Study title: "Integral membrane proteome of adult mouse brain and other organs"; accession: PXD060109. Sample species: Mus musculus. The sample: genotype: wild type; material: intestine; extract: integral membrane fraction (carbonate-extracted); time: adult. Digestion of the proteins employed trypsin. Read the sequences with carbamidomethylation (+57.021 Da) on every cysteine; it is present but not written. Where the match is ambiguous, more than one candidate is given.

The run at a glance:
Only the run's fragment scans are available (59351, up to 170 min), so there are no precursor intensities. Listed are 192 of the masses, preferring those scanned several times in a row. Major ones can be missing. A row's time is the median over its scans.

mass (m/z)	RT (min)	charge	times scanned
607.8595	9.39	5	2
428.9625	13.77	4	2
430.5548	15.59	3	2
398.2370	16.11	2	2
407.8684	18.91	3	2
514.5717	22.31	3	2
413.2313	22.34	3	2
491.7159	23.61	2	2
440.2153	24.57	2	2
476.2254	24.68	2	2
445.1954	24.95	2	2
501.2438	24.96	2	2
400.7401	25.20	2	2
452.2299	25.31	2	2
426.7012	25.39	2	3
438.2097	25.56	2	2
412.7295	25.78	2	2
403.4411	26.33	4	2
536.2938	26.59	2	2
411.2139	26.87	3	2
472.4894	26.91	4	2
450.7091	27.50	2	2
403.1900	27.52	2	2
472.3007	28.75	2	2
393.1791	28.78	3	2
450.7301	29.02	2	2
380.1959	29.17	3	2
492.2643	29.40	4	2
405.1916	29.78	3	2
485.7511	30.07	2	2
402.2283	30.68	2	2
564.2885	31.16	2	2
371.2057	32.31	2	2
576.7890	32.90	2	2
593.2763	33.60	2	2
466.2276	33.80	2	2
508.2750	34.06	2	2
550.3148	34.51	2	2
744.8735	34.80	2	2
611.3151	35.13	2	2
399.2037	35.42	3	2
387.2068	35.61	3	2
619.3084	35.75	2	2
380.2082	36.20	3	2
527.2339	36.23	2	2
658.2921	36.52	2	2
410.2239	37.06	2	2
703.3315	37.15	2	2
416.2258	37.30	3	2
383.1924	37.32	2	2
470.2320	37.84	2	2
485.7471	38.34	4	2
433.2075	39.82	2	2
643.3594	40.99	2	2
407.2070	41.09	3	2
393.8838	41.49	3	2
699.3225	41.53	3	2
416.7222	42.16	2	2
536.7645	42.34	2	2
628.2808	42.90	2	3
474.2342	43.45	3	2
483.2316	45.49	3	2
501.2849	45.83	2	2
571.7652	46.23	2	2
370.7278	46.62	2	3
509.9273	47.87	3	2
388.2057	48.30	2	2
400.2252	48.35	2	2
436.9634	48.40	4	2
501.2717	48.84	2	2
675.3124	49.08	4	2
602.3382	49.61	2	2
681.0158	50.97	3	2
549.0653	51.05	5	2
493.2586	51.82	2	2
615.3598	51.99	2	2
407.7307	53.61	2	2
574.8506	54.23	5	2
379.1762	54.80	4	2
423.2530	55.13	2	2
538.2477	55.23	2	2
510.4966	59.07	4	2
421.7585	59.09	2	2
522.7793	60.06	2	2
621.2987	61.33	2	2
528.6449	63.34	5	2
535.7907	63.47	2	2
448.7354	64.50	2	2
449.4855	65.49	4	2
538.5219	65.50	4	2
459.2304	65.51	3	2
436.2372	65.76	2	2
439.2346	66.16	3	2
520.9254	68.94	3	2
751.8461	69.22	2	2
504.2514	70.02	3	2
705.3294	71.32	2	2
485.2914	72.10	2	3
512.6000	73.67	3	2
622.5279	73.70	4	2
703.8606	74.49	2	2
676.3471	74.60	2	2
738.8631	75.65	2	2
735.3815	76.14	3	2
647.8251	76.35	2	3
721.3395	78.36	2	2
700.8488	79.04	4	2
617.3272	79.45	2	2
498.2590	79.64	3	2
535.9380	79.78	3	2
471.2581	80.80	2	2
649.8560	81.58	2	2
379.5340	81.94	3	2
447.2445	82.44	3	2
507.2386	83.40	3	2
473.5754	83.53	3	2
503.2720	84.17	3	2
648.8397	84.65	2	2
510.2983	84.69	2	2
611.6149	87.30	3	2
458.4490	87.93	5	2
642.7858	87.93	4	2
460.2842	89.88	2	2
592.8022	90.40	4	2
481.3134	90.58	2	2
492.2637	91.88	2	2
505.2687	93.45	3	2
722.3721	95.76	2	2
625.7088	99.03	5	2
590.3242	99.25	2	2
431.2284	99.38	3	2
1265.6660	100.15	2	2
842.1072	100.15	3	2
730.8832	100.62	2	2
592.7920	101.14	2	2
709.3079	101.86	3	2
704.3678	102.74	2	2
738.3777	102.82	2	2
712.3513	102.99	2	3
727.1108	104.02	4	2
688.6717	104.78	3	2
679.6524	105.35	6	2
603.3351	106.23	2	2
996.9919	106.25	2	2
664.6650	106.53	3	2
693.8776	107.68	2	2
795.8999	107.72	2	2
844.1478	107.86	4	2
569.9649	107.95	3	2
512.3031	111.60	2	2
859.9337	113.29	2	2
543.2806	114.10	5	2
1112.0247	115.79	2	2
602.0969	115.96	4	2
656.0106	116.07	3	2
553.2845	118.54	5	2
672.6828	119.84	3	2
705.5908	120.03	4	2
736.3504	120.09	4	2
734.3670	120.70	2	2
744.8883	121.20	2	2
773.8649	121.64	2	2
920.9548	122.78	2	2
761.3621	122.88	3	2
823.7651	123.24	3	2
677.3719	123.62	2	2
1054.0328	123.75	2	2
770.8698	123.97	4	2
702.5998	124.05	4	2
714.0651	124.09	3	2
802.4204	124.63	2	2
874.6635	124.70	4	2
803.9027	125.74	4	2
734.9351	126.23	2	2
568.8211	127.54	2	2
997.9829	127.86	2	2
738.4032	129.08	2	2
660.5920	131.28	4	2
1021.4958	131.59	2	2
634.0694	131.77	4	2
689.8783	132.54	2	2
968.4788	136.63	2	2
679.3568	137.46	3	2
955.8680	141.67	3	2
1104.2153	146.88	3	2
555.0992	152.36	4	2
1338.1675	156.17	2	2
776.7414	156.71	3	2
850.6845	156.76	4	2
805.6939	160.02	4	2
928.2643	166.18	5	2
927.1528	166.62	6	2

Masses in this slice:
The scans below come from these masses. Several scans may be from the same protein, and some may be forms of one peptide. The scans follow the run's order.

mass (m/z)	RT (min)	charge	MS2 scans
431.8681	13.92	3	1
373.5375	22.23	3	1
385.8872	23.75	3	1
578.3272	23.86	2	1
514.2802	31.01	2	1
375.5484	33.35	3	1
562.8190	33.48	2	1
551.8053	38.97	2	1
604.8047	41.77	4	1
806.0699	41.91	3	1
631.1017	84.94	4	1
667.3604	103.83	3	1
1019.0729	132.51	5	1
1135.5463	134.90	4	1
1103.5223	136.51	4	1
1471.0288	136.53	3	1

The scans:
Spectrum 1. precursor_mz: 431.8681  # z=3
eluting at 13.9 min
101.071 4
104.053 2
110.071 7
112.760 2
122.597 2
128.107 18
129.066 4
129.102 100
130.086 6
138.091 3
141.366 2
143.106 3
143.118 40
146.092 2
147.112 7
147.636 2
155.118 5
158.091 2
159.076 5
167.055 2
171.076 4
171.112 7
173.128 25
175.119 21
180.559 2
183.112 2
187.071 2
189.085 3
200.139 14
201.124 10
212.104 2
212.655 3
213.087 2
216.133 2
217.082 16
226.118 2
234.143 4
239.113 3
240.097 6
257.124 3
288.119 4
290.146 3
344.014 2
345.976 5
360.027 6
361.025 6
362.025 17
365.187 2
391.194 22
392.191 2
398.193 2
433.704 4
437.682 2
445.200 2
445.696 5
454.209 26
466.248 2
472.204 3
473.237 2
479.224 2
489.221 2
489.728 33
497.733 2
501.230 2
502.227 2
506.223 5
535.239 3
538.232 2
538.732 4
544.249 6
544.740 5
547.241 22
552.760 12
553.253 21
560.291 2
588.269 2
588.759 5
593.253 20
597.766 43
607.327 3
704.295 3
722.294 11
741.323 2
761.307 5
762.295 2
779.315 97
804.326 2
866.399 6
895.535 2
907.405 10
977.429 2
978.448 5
Labelled peaks: 158.091 -> y1-NH3+ | 159.076 -> int(DA-CO) | 173.128 -> a2+ | 175.119 -> y1+ | 183.112 -> b2-H2O+ | 187.071 -> int(DA) | 189.085 -> int(TD-CO) | 200.139 -> int(AK) | 201.124 -> b2+ | 217.082 -> int(TD) | 288.119 -> int(TDA) | 290.146 -> y2+ | 391.194 -> y3+ | 445.200 -> y8-H2O++ | 445.696 -> y8-NH3++ | 454.209 -> y8++ | 489.728 -> y9++ | 506.223 -> y4+ | 538.232 -> y10-H2O++ | 538.732 -> y10-NH3++ | 547.241 -> y10++ | 588.759 -> y11-H2O++ | 593.253 -> y5+ | 597.766 -> y11++ | 722.294 -> y6+ | 761.307 -> y7-H2O+ | 762.295 -> y7-NH3+ | 779.315 -> y7+ | 907.405 -> y8+ | 978.448 -> y9+
Assignment: VTDAKGESDTDR, secure
Protein: Dyslexia-associated protein KIAA0319-like protein (Kiaa0319l, Q8K135)

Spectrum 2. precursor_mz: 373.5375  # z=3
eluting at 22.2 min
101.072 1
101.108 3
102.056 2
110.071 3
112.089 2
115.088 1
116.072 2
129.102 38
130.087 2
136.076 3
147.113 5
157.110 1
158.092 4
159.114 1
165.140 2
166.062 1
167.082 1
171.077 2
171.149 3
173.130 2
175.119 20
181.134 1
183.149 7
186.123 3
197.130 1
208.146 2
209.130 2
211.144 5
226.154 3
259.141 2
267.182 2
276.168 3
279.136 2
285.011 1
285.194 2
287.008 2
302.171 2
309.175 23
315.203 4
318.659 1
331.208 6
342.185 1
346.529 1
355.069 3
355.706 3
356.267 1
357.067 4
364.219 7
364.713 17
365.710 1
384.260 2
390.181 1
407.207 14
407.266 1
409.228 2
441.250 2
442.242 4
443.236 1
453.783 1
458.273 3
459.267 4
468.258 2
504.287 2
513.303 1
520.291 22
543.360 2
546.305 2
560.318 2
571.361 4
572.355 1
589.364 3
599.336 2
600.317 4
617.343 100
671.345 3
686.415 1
Labelled peaks: 101.072 -> Imm-Q | 101.108 -> Imm-K | 102.056 -> Imm-E | 157.110 -> y1-H2O+ | 158.092 -> y1-NH3+ | 175.119 -> y1+ | 186.123 -> b2+ | 267.182 -> b3-H2O+ | 285.194 -> b3+ | 331.208 -> y3+ | 356.267 -> a4+ | 384.260 -> b4+ | 442.242 -> y4-NH3+ | 459.267 -> y4+ | 513.303 -> b5+ | 671.345 -> y6-CH4SO+
Assignment: GKVVEM(+15.99)QGVR, probable
Protein: Dyslexia-associated protein KIAA0319-like protein (Kiaa0319l, Q8K135)

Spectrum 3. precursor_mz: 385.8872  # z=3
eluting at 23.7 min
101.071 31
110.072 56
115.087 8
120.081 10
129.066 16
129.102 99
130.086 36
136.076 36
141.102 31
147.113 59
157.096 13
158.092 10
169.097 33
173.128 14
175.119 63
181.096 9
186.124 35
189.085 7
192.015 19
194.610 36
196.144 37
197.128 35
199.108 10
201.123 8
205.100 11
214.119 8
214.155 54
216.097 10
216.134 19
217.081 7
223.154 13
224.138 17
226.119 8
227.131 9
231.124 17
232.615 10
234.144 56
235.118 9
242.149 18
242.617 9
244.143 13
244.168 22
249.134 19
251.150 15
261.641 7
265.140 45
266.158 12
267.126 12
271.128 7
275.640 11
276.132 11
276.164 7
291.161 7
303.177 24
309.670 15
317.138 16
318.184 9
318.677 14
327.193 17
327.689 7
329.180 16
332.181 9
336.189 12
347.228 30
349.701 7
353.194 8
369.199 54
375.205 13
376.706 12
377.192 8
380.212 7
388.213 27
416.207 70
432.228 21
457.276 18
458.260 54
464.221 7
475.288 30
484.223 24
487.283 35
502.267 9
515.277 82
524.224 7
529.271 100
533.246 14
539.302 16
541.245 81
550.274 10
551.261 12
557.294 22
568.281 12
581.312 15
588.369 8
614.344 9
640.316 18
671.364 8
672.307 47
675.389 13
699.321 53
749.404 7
Labelled peaks: 101.071 -> Imm-Q | 110.072 -> Imm-H | 129.102 -> y1-H2O+ | 130.086 -> y1-NH3+ | 147.113 -> y1+ | 216.134 -> y2-H2O+ | 232.615 -> b4-NH3++ | 234.144 -> y2+ | 249.134 -> b2-NH3+ | 266.158 -> b2+ | 275.640 -> b5-H2O++ | 276.132 -> b5-NH3++ | 329.180 -> int(QSL) | 332.181 -> b6-H2O++ | 347.228 -> y3+ | 353.194 -> b3+ | 380.212 -> precursor-NH3+++ | 457.276 -> y4-H2O+ | 458.260 -> y4-NH3+ | 464.221 -> b4-NH3+ | 475.288 -> y4+ | 550.274 -> b5-H2O+ | 551.261 -> b5-NH3+ | 568.281 -> b5+ | 588.369 -> y5+
Assignment: KHSQSLQLSK, secure
Protein: Dyslexia-associated protein KIAA0319-like protein (Kiaa0319l, Q8K135)

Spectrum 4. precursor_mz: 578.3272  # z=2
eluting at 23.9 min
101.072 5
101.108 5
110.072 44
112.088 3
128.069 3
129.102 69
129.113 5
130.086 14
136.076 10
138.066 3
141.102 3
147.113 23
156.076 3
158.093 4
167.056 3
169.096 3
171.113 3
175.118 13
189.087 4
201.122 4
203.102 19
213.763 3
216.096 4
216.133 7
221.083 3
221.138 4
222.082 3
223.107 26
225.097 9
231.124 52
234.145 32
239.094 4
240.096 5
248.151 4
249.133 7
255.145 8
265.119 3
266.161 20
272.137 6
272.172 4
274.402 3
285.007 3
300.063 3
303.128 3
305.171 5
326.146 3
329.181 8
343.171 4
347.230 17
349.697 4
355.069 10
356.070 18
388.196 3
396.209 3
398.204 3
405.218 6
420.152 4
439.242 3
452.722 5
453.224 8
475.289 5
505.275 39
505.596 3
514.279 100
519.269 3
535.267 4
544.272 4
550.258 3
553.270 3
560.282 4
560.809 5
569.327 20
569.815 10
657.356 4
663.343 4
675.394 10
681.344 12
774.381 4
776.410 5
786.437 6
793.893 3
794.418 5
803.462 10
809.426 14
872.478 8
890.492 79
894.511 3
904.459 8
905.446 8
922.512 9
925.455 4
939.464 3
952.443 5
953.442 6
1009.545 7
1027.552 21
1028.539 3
Same neutral mass as scan 3, in a different charge state and at about the same time. The peaks in common include that scan's b2+, y1+, y2+, y3+ and y4+.
Labelled peaks: 101.072 -> Imm-Q | 101.108 -> a1+ | 110.072 -> Imm-H | 129.102 -> y1-H2O+ | 130.086 -> y1-NH3+ | 147.113 -> y1+ | 201.122 -> int(SL) | 216.096 -> int(SQ) | 216.133 -> y2-H2O+ | 225.097 -> int(HS) | 234.145 -> y2+ | 248.151 -> b2-H2O+ | 249.133 -> b2-NH3+ | 266.161 -> b2+ | 303.128 -> int(SQS) | 329.181 -> int(QSL) | 347.230 -> y3+ | 396.209 -> b7-H2O++ | 405.218 -> b7++ | 475.289 -> y4+ | 505.275 -> b9++ | 514.279 -> y9++ | 569.327 -> precursor-H2O++ | 569.815 -> precursor-NH3++ | 786.437 -> y7-NH3+ | 803.462 -> y7+ | 809.426 -> b7+ | 872.478 -> y8-H2O+ | 890.492 -> y8+ | 894.511 -> a8+ | 922.512 -> b8+ | 1009.545 -> b9+ | 1027.552 -> y9+
Assignment: KHSQSLQLSK, secure
Protein: Dyslexia-associated protein KIAA0319-like protein (Kiaa0319l, Q8K135)

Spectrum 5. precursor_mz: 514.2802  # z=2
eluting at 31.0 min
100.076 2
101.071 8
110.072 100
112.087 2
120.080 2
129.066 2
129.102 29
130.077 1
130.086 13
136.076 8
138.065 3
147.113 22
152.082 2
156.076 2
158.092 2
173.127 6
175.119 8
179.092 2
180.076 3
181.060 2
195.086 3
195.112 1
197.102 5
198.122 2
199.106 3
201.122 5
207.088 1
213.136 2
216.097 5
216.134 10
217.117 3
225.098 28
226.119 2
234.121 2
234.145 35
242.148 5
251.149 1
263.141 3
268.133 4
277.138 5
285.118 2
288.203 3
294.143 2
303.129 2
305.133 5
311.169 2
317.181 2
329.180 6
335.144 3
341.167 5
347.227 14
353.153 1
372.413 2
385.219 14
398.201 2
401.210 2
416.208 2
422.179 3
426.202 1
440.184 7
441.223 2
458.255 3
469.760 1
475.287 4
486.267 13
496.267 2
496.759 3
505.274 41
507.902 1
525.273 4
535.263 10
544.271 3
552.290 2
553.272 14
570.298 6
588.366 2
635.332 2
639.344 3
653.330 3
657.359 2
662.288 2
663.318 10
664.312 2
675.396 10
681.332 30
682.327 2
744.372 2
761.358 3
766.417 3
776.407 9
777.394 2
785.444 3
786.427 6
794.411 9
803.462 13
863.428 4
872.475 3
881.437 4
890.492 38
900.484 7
Compared with scan 3, the neutral mass is about 128.09 Da lighter. The peaks in common include scan 3's y1+, y2+, y3+, y4+ and y5+. Shifted by that mass: scan 3's b3+ to 225.098 (b2+ here), b5+ to 440.184 (b4+ here).
Labelled peaks: 101.071 -> Imm-Q | 110.072 -> Imm-H | 129.102 -> y1-H2O+ | 130.086 -> y1-NH3+ | 147.113 -> y1+ | 173.127 -> int(SL-CO) | 197.102 -> a2+ | 201.122 -> int(SL) | 207.088 -> b2-H2O+ | 216.097 -> int(SQ) | 216.134 -> y2-H2O+ | 217.117 -> y2-NH3+ | 225.098 -> b2+ | 234.145 -> y2+ | 242.148 -> int(LQ) | 268.133 -> b5-H2O++ | 277.138 -> b5++ | 285.118 -> int(SQS-H2O) | 303.129 -> int(SQS) | 311.169 -> int(QSL-H2O) | 329.180 -> int(QSL) | 335.144 -> b3-H2O+ | 341.167 -> b6++ | 347.227 -> y3+ | 353.153 -> b3+ | 416.208 -> int(SQSL) | 422.179 -> b4-H2O+ | 440.184 -> b4+ | 441.223 -> b8++ | 458.255 -> y4-NH3+ | 475.287 -> y4+ | 505.274 -> precursor-H2O++ | 525.273 -> a5+ | 535.263 -> b5-H2O+ | 553.272 -> b5+ | 588.366 -> y5+ | 653.330 -> a6+ | 663.318 -> b6-H2O+ | 664.312 -> b6-NH3+ | 675.396 -> y6+ | 681.332 -> b6+ | 766.417 -> a7+ | 776.407 -> b7-H2O+ | 777.394 -> b7-NH3+ | 785.444 -> y7-H2O+ | 786.427 -> y7-NH3+ | 794.411 -> b7+ | 803.462 -> y7+ | 863.428 -> b8-H2O+ | 872.475 -> y8-H2O+ | 881.437 -> b8+ | 890.492 -> y8+
Assignment: HSQSLQLSK, secure
Protein: Dyslexia-associated protein KIAA0319-like protein (Kiaa0319l, Q8K135)

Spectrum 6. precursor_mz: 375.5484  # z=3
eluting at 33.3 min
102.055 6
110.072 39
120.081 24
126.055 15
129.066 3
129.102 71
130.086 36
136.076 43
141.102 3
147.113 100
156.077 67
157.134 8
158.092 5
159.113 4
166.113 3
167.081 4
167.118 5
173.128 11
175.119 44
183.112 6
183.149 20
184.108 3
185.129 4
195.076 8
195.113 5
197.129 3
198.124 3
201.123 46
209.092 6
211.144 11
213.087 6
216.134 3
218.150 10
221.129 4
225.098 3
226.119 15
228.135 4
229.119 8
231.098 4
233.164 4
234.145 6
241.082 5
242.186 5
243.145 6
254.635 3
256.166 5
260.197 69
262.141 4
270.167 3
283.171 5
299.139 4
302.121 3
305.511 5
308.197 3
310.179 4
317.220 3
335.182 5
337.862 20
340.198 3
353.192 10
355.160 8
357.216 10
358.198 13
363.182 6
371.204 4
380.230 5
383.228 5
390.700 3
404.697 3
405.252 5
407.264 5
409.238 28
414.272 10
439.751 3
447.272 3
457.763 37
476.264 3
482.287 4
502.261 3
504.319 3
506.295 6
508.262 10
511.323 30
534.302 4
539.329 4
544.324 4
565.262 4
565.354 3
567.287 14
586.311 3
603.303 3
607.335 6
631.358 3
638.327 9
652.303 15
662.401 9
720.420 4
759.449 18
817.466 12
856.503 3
Labelled peaks: 102.055 -> a1+ | 129.102 -> y1-H2O+ | 130.086 -> y1-NH3+ | 147.113 -> y1+ | 159.113 -> y3++ | 201.123 -> y2-NH3+ | 218.150 -> y2+ | 231.098 -> a2+ | 241.082 -> b2-H2O+ | 256.166 -> y5++ | 317.220 -> y3+ | 340.198 -> int(NKP) | 414.272 -> y4+ | 511.323 -> y5+
Assignment: EEINKPPVAK, secure
Protein: Dyslexia-associated protein KIAA0319-like protein (Kiaa0319l, Q8K135)
Probable second peptide in the scan: IPPPLVHSKH, 3+, precursor 375.56. Ions: 156.077 -> y1+ | 211.144 -> b2+ | 308.197 -> b3+ | 371.204 -> y3+ | 405.252 -> b4+ | 508.262 -> y4+ | 607.335 -> y5+ | 720.420 -> y6+ | 817.466 -> y7+

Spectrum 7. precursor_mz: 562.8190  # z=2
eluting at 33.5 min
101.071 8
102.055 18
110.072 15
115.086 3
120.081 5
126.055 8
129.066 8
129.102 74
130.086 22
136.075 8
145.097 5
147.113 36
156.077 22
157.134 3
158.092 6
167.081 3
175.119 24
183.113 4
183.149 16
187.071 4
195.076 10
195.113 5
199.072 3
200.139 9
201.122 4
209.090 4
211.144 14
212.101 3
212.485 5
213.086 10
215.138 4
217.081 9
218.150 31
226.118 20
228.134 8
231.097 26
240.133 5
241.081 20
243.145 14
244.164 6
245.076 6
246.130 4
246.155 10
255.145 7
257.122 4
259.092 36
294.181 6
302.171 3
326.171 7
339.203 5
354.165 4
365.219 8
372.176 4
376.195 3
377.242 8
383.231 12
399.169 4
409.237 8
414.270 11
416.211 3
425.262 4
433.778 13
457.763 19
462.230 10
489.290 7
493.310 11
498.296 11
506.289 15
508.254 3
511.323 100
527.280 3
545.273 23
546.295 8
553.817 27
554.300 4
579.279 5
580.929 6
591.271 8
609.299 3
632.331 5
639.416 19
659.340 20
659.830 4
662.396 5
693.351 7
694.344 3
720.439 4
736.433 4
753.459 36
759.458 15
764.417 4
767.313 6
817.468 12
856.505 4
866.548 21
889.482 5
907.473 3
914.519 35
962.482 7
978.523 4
Same neutral mass as scan 6, at another charge and at about the same time. Recurring here: scan 6's y1+, y2+, y4+ and y5+.
Labelled peaks: 102.055 -> a1+ | 129.102 -> y1-H2O+ | 130.086 -> y1-NH3+ | 147.113 -> y1+ | 195.113 -> int(PP) | 200.139 -> y2-H2O+ | 201.122 -> y2-NH3+ | 218.150 -> y2+ | 228.134 -> int(IN) | 231.097 -> a2+ | 241.081 -> b2-H2O+ | 243.145 -> int(NK) | 259.092 -> b2+ | 294.181 -> int(PPV) | 354.165 -> b3-H2O+ | 365.219 -> int(PPVA) | 372.176 -> b3+ | 414.270 -> y4+ | 425.262 -> y8-NH3++ | 433.778 -> y8++ | 489.290 -> y9-H2O++ | 498.296 -> y9++ | 511.323 -> y5+ | 553.817 -> precursor-H2O++ | 554.300 -> precursor-NH3++ | 639.416 -> y6+ | 693.351 -> b6-H2O+ | 694.344 -> b6-NH3+ | 736.433 -> y7-NH3+ | 753.459 -> y7+ | 866.548 -> y8+ | 889.482 -> b8-H2O+ | 978.523 -> b9+
Assignment: EEINKPPVAK, secure
Protein: Dyslexia-associated protein KIAA0319-like protein (Kiaa0319l, Q8K135)

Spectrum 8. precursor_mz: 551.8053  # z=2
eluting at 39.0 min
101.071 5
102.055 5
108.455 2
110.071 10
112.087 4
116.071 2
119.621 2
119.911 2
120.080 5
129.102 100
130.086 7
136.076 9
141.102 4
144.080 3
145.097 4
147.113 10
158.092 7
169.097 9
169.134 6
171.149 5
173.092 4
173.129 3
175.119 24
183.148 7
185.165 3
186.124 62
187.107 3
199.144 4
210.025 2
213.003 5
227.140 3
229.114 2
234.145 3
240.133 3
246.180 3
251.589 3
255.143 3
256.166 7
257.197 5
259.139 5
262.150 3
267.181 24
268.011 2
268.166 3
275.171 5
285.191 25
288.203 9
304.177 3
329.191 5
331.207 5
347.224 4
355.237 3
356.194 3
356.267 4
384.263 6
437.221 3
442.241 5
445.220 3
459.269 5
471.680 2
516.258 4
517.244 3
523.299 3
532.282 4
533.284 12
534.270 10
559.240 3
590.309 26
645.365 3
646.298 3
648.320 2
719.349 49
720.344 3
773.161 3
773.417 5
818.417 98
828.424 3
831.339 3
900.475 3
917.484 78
Against scan 2, this peptide measures about 15.99 Da lighter. The peaks in common include scan 2's b2+, b3+, b4+, y1+, y3+ and y4+.
Labelled peaks: 101.071 -> Imm-Q | 102.055 -> Imm-E | 112.087 -> Imm-R-NH3 | 158.092 -> y1-NH3+ | 169.097 -> b2-NH3+ | 171.149 -> int(VV-CO) | 175.119 -> y1+ | 186.124 -> b2+ | 199.144 -> int(VV) | 257.197 -> a3+ | 267.181 -> b3-H2O+ | 268.166 -> b3-NH3+ | 285.191 -> b3+ | 331.207 -> y3+ | 356.267 -> a4+ | 384.263 -> b4+ | 442.241 -> y4-NH3+ | 459.269 -> y4+ | 523.299 -> y9++ | 590.309 -> y5+ | 719.349 -> y6+ | 818.417 -> y7+ | 917.484 -> y8+
Assignment: GKVVEMQGVR, secure
Protein: Dyslexia-associated protein KIAA0319-like protein (Kiaa0319l, Q8K135)

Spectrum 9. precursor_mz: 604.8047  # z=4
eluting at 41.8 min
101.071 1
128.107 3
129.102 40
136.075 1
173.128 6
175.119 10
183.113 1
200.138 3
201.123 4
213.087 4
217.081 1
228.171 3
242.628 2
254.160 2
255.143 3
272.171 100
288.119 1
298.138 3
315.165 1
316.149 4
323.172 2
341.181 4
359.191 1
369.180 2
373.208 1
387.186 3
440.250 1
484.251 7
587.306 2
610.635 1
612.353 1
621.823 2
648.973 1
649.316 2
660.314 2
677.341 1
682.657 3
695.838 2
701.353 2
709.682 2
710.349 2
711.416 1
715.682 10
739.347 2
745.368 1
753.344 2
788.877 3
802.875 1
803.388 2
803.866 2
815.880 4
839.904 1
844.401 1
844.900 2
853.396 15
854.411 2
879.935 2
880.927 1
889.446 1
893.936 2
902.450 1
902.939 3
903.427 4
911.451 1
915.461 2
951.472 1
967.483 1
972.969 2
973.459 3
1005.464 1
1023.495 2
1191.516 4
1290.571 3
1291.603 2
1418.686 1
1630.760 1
Labelled peaks: 173.128 -> a2+ | 175.119 -> y1+ | 183.113 -> b2-H2O+ | 200.138 -> int(AK) | 201.123 -> b2+ | 213.087 -> int(PD) | 217.081 -> int(TD) | 228.171 -> int(VK) | 242.628 -> y4++ | 254.160 -> y2-H2O+ | 255.143 -> y2-NH3+ | 272.171 -> y2+ | 288.119 -> int(TDA) | 298.138 -> b3-H2O+ | 315.165 -> int(DAK) | 316.149 -> b3+ | 341.181 -> int(KPD) | 359.191 -> a4+ | 369.180 -> b4-H2O+ | 387.186 -> b4+ | 440.250 -> int(VKPD) | 484.251 -> y4+ | 612.353 -> y5+ | 677.341 -> b19+++ | 701.353 -> b7+ | 711.416 -> y6+ | 715.682 -> b20+++ | 739.347 -> b14++ | 788.877 -> b15++ | 844.401 -> b16-H2O++ | 844.900 -> b16-NH3++ | 853.396 -> b16++ | 893.936 -> b17-H2O++ | 902.939 -> b17++ | 951.472 -> y17++
Assignment: VTDAKGESDTDRTTVEVKPDPR, secure
Protein: Dyslexia-associated protein KIAA0319-like protein (Kiaa0319l, Q8K135)

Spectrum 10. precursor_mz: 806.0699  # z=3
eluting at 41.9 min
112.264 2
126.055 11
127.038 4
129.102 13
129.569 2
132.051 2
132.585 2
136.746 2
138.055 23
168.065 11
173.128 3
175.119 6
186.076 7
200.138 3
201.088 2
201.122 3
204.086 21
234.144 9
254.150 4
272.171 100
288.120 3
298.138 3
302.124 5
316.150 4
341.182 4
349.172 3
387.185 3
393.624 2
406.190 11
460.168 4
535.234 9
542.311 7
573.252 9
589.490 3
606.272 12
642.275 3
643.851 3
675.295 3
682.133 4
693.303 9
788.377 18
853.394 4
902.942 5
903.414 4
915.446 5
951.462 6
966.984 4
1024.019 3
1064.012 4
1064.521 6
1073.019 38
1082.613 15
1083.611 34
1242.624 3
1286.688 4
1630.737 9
Same neutral mass as scan 9, at another charge and at about the same time. The peaks in common include scan 9's b2+, b3+, b4+, b16++, b17++, y1+, y2+ and y17++.
Labelled peaks: 173.128 -> a2+ | 175.119 -> y1+ | 200.138 -> int(AK) | 201.122 -> b2+ | 272.171 -> y2+ | 288.120 -> int(TDA) | 298.138 -> b3-H2O+ | 316.150 -> b3+ | 341.182 -> int(KPD) | 387.185 -> b4+ | 788.377 -> b8+ | 853.394 -> b16++ | 902.942 -> b17++ | 903.414 -> b9+ | 951.462 -> y17++ | 966.984 -> b18++ | 1064.012 -> b20-H2O++ | 1064.521 -> b20-H2O++ 13C | 1073.019 -> b20++
Assignment: VTDAKGESDTDRTTVEVKPDPR, secure
Protein: Dyslexia-associated protein KIAA0319-like protein (Kiaa0319l, Q8K135)

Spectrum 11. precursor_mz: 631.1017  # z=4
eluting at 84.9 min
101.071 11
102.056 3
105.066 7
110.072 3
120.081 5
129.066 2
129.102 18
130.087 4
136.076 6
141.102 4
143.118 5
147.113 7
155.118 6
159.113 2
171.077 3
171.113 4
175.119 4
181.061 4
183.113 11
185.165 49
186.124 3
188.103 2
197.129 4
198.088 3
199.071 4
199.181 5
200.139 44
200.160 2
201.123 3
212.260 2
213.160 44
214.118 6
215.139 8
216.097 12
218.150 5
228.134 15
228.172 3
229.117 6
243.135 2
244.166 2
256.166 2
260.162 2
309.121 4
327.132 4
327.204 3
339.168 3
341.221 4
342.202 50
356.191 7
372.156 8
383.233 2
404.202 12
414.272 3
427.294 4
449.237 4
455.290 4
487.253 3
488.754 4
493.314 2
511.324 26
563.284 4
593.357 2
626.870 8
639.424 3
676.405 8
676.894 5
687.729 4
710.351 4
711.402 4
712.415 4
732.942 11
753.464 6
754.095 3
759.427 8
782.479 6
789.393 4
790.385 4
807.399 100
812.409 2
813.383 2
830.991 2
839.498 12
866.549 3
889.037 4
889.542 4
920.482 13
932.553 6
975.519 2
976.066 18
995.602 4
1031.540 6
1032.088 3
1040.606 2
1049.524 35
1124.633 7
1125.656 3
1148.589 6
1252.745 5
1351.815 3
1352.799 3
Relative to scan 7, this peptide measures about 1396.75 Da heavier. Recurring here: that scan's y1+, y2+, y4+, y5+, y6+, y7+ and y8+.
Labelled peaks: 101.071 -> Imm-Q | 102.056 -> Imm-E | 129.102 -> y1-H2O+ | 130.087 -> y1-NH3+ | 147.113 -> y1+ | 159.113 -> y3++ | 200.139 -> a2+ | 201.123 -> y2-NH3+ | 218.150 -> y2+ | 228.134 -> b2+ | 256.166 -> y5++ | 327.204 -> int(NVI) | 339.168 -> b3-NH3+ | 356.191 -> b3+ | 414.272 -> y4+ | 511.324 -> y5+ | 626.870 -> y11++ | 639.424 -> y6+ | 676.405 -> y12++ | 732.942 -> y13++ | 753.464 -> y7+ | 782.479 -> y14++ | 830.991 -> y15-NH3++ | 839.498 -> y15++ | 866.549 -> y8+ | 889.037 -> y16++ | 889.542 -> y16++ 13C | 932.553 -> y17++ | 976.066 -> y18++ | 995.602 -> y9+ | 1124.633 -> y10+ | 1252.745 -> y11+ | 1351.815 -> y12+
Assignment: NLQSQSSVNVIVKEEINKPPVAK, probable
Protein: Dyslexia-associated protein KIAA0319-like protein (Kiaa0319l, Q8K135)

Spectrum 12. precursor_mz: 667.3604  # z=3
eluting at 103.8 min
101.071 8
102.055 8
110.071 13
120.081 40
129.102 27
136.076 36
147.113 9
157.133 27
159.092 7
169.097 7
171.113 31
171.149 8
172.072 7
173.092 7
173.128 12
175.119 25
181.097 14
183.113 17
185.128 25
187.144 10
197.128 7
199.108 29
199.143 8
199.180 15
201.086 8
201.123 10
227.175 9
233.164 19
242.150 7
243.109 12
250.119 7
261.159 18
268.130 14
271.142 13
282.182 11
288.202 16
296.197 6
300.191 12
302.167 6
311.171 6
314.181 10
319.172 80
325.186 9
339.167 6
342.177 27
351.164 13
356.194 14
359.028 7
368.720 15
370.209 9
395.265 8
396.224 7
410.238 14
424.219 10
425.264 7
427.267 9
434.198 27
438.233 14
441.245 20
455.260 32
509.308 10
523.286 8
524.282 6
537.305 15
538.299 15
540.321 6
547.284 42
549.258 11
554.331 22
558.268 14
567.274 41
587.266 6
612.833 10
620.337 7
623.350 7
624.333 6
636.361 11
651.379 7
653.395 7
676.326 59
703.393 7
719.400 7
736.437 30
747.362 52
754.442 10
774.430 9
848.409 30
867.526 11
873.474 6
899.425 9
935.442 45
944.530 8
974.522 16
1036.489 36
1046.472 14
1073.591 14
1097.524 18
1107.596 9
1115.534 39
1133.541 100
Labelled peaks: 102.055 -> Imm-E | 157.133 -> a2+ | 171.113 -> int(PT-CO) | 171.149 -> int(VV-CO) | 172.072 -> int(GN) | 173.092 -> int(TA) | 173.128 -> int(VT-CO) | 175.119 -> y1+ | 181.097 -> int(PT-H2O) | 183.113 -> int(VT-H2O) | 185.128 -> b2+ | 199.108 -> int(PT) | 199.143 -> int(VV) | 201.086 -> int(AE) | 201.123 -> int(VT) | 242.150 -> b3+ | 243.109 -> int(AGN) | 271.142 -> int(GNV) | 282.182 -> int(VVT-H2O) | 300.191 -> int(VVT) | 319.172 -> y3+ | 339.167 -> b4-NH3+ | 342.177 -> int(AGNV) | 356.194 -> b4+ | 370.209 -> int(GNVV) | 427.267 -> a5+ | 434.198 -> y4+ | 438.233 -> b5-NH3+ | 455.260 -> b5+ | 537.305 -> b6-NH3+ | 547.284 -> y5+ | 554.331 -> b6+ | 558.268 -> y11-H2O++ | 567.274 -> y11++ | 587.266 -> int(PTSTAE) | 653.395 -> b7+ | 676.326 -> y6+ | 736.437 -> b8-H2O+ | 747.362 -> y7+ | 754.442 -> b8+ | 848.409 -> y8+ | 867.526 -> b9+ | 935.442 -> y9+ | 1036.489 -> y10+ | 1115.534 -> y11-H2O+ | 1133.541 -> y11+
Assignment: IAGNVVVTLPTSTAELDGSR, secure
Protein: Dyslexia-associated protein KIAA0319-like protein (Kiaa0319l, Q8K135)

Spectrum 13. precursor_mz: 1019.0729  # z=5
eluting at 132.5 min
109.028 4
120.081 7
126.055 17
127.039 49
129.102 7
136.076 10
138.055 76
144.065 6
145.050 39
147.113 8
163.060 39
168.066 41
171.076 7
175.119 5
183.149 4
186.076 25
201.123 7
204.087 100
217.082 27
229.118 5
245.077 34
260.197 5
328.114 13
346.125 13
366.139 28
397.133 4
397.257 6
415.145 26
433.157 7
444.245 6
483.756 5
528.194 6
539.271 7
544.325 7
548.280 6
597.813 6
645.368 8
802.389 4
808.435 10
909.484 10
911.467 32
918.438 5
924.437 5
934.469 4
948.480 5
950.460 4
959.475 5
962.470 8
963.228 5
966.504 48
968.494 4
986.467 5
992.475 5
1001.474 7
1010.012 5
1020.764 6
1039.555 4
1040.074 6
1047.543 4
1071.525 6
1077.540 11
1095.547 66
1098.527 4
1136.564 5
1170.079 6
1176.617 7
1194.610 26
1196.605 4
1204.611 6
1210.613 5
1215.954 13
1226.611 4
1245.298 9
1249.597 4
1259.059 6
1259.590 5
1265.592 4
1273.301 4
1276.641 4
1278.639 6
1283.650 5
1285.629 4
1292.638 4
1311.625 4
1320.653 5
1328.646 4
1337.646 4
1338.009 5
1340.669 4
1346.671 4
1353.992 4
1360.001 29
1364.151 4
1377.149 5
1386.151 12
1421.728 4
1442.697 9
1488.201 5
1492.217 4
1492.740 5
Labelled peaks: nothing assigned
Assignment: unidentified

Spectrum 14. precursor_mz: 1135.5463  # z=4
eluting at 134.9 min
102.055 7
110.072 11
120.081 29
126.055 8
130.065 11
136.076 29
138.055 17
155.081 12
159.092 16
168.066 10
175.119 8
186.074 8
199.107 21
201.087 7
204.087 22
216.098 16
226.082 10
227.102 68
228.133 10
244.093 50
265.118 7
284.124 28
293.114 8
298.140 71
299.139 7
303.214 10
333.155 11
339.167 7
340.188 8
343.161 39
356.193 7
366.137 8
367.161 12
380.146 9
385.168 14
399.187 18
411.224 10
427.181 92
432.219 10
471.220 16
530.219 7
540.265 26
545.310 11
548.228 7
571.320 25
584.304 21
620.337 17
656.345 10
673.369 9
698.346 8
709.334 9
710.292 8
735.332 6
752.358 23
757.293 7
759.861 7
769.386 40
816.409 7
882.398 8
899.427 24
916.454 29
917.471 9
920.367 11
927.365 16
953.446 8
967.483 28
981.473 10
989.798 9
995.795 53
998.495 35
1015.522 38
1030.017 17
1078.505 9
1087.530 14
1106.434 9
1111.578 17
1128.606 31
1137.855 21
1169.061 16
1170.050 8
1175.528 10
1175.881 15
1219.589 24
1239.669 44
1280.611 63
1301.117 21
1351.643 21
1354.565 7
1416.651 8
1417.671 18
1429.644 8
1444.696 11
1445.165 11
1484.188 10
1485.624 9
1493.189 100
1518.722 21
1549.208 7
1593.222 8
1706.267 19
Labelled peaks: 102.055 -> Imm-E | 110.072 -> Imm-H | 120.081 -> Imm-F | 136.076 -> Imm-Y | 155.081 -> int(PG) | 159.092 -> Imm-W | 199.107 -> int(PT) | 201.087 -> int(EA) | 216.098 -> a2+ | 226.082 -> b2-H2O+ | 227.102 -> int(PE) | 228.133 -> int(VQ) | 244.093 -> b2+ | 265.118 -> int(TY) | 284.124 -> int(EPG) | 298.140 -> int(PEA) | 303.214 -> y2+ | 333.155 -> int(NAF) | 340.188 -> int(LPE) | 343.161 -> b3+ | 356.193 -> int(QLN) | 380.146 -> int(TYD) | 411.224 -> int(LPEA) | 427.181 -> int(PEAE) | 471.220 -> b4+ | 584.304 -> b5+ | 698.346 -> b6+ | 709.334 -> y12++ | 752.358 -> b7-NH3+ | 759.861 -> y13++ | 769.386 -> b7+ | 816.409 -> y14++ | 899.427 -> b8-NH3+ | 916.454 -> b8+ | 967.483 -> y8+ | 995.795 -> y25+++ | 998.495 -> b9-NH3+ | 1015.522 -> b9+ | 1030.017 -> y17++ | 1087.530 -> y18++ | 1111.578 -> b10-NH3+ | 1128.606 -> b10+ | 1137.855 -> y29+++ | 1169.061 -> y19++ | 1219.589 -> y20++ | 1280.611 -> y11+ | 1301.117 -> y21++ | 1351.643 -> y22++ | 1417.671 -> y12+ | 1484.188 -> y25-H2O++ | 1493.189 -> y25++ | 1518.722 -> y13+ | 1549.208 -> y26-NH3++
Assignment: NEVQLNAFVLPEAEPGETYTYDWQLITHPTDYSGEVERK, secure
Protein: Dyslexia-associated protein KIAA0319-like protein (Kiaa0319l, Q8K135)

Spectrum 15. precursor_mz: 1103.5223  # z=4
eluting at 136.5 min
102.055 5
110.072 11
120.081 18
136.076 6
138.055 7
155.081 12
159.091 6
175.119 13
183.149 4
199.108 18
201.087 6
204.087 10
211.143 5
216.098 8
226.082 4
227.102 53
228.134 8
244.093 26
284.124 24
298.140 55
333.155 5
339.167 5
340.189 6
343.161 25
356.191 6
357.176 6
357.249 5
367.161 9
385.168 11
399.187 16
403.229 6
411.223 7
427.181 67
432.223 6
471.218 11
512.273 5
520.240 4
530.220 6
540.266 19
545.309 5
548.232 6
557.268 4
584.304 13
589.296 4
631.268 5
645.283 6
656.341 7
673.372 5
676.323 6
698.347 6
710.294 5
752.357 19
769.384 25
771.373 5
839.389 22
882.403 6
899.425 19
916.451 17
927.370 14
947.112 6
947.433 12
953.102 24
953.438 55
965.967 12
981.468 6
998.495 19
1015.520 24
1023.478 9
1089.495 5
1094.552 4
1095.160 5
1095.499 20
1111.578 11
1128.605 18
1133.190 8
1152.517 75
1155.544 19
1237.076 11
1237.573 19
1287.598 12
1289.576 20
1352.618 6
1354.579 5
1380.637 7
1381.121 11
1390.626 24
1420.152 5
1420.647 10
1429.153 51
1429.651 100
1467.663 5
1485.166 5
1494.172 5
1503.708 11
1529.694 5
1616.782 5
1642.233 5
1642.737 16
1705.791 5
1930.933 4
Relative to scan 14, this peptide measures about 128.10 Da lighter. Shared peaks include scan 14's b3+, b4+, b5+, b6+, b7+, b8+, b9+ and b10+. Moved by the same mass: that scan's y2+ to 175.119 (y1+ here), y8+ to 839.389 (y7+ here), y11+ to 1152.517 (y10+ here), y12+ to 1289.576 (y11+ here), y13+ to 1390.626 (y12+ here).
Labelled peaks: 102.055 -> Imm-E | 110.072 -> Imm-H | 120.081 -> Imm-F | 136.076 -> Imm-Y | 155.081 -> int(PG) | 159.091 -> Imm-W | 175.119 -> y1+ | 183.149 -> int(LP-CO) | 199.108 -> int(PT) | 201.087 -> int(EA) | 211.143 -> int(LP) | 216.098 -> a2+ | 226.082 -> b2-H2O+ | 227.102 -> int(PE) | 228.134 -> int(VQ) | 244.093 -> b2+ | 284.124 -> int(EPG) | 298.140 -> int(PEA) | 333.155 -> int(NAF) | 339.167 -> int(EVQ-H2O) | 340.189 -> int(LPE) | 343.161 -> b3+ | 356.191 -> int(QLN) | 357.176 -> int(EVQ) | 385.168 -> int(PGET) | 403.229 -> y3+ | 411.223 -> int(LPEA) | 427.181 -> int(PEAE) | 432.223 -> int(NAFV) | 471.218 -> b4+ | 548.232 -> int(PGETY) | 584.304 -> b5+ | 589.296 -> y5+ | 676.323 -> y6+ | 698.347 -> b6+ | 752.357 -> y13++ | 769.384 -> b7+ | 839.389 -> y7+ | 899.425 -> b8-NH3+ | 916.451 -> b8+ | 953.102 -> y24+++ | 953.438 -> y24+++ 13C | 965.967 -> y16++ | 998.495 -> b9-NH3+ | 1015.520 -> b9+ | 1023.478 -> y17++ | 1095.160 -> y28+++ | 1095.499 -> y28+++ 13C | 1111.578 -> b10-NH3+ | 1128.605 -> b10+ | 1152.517 -> y10+ | 1155.544 -> y19++ | 1237.076 -> y20++ | 1237.573 -> y20++ 13C | 1287.598 -> y21++ | 1289.576 -> y11+ | 1380.637 -> y23++ | 1390.626 -> y12+ | 1420.152 -> y24-H2O++ | 1420.647 -> y24-NH3++ | 1429.153 -> y24++ | 1429.651 -> y24++ 13C | 1485.166 -> y25-NH3++ | 1503.708 -> y13+ | 1616.782 -> y14+ | 1642.233 -> y28++ | 1642.737 -> y28++ 13C | 1930.933 -> y16+
Assignment: NEVQLNAFVLPEAEPGETYTYDWQLITHPTDYSGEVER, secure
Protein: Dyslexia-associated protein KIAA0319-like protein (Kiaa0319l, Q8K135)

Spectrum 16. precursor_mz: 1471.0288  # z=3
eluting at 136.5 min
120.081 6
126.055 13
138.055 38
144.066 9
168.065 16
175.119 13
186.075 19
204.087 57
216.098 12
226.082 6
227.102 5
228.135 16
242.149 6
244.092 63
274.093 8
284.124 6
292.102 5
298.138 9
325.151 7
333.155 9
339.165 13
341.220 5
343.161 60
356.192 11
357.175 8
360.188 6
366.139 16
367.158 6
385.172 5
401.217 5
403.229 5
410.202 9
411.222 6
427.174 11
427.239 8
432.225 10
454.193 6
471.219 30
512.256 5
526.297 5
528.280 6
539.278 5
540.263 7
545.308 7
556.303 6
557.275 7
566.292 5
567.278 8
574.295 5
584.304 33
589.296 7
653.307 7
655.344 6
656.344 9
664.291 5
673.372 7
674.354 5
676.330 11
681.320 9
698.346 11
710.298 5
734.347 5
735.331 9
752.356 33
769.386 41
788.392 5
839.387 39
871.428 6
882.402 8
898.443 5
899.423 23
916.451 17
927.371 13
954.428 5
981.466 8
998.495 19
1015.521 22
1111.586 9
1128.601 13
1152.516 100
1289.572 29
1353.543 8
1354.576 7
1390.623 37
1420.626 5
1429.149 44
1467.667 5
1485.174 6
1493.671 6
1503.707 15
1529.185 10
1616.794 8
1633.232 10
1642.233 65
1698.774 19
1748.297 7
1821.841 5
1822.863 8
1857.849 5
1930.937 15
The same neutral mass as scan 15, in a different charge state and at about the same time. The peaks in common include scan 15's y11+, y12+, y13+, y13++, y14+, y16+, y24++ and y28++.
Labelled peaks: 120.081 -> Imm-F | 175.119 -> y1+ | 216.098 -> a2+ | 226.082 -> b2-H2O+ | 227.102 -> int(PE) | 228.135 -> int(VQ) | 242.149 -> int(QL) | 244.092 -> b2+ | 284.124 -> int(EPG) | 298.138 -> int(PEA) | 325.151 -> b3-H2O+ | 333.155 -> int(NAF) | 339.165 -> int(EVQ-H2O) | 341.220 -> int(VQL) | 343.161 -> b3+ | 356.192 -> int(QLN) | 357.175 -> int(EVQ) | 385.172 -> int(PGET) | 403.229 -> y3+ | 411.222 -> int(LPEA) | 432.225 -> int(NAFV) | 454.193 -> b4-NH3+ | 471.219 -> b4+ | 566.292 -> b5-H2O+ | 567.278 -> b5-NH3+ | 584.304 -> b5+ | 589.296 -> y5+ | 676.330 -> y6+ | 681.320 -> b6-NH3+ | 698.346 -> b6+ | 752.356 -> y13++ | 769.386 -> b7+ | 839.387 -> y7+ | 898.443 -> b8-H2O+ | 899.423 -> b8-NH3+ | 916.451 -> b8+ | 998.495 -> b9-NH3+ | 1015.521 -> b9+ | 1111.586 -> b10-NH3+ | 1128.601 -> b10+ | 1152.516 -> y10+ | 1289.572 -> y11+ | 1390.623 -> y12+ | 1420.626 -> y24-NH3++ | 1429.149 -> y24++ | 1493.671 -> y25++ | 1503.707 -> y13+ | 1529.185 -> y26++ | 1616.794 -> y14+ | 1633.232 -> y28-H2O++ | 1642.233 -> y28++ | 1698.774 -> y29++ | 1821.841 -> y31++ | 1930.937 -> y16+
Assignment: NEVQLNAFVLPEAEPGETYTYDWQLITHPTDYSGEVER, secure
Protein: Dyslexia-associated protein KIAA0319-like protein (Kiaa0319l, Q8K135)

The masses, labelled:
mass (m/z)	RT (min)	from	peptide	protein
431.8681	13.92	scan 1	VTDAKGESDTDR	Kiaa0319l
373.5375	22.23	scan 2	GKVVEM(+15.99)QGVR	Kiaa0319l
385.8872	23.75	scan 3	KHSQSLQLSK	Kiaa0319l
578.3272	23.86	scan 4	KHSQSLQLSK	Kiaa0319l
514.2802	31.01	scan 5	HSQSLQLSK	Kiaa0319l
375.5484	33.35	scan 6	EEINKPPVAK	Kiaa0319l
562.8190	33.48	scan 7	EEINKPPVAK	Kiaa0319l
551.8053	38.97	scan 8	GKVVEMQGVR	Kiaa0319l
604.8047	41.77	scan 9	VTDAKGESDTDRTTVEVKPDPR	Kiaa0319l
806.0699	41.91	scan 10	VTDAKGESDTDRTTVEVKPDPR	Kiaa0319l
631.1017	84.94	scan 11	NLQSQSSVNVIVKEEINKPPVAK	Kiaa0319l
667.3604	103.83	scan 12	IAGNVVVTLPTSTAELDGSR	Kiaa0319l
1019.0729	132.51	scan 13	not assigned	-
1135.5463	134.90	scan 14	NEVQLNAFVLPEAEPGETYTYDWQLITHPTDYSGEVERK	Kiaa0319l
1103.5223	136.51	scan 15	NEVQLNAFVLPEAEPGETYTYDWQLITHPTDYSGEVER	Kiaa0319l
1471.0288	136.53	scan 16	NEVQLNAFVLPEAEPGETYTYDWQLITHPTDYSGEVER	Kiaa0319l

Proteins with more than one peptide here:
- Scans 1, 2, 3, 4, 5, 6, 7, 8, 9, 10, 11, 12, 14, 15 and 16: 10 peptides of Dyslexia-associated protein KIAA0319-like protein (Kiaa0319l, Q8K135). These scans cover residues 323-370, 545-554, 673-715 and 765-786 of its 1048 residues.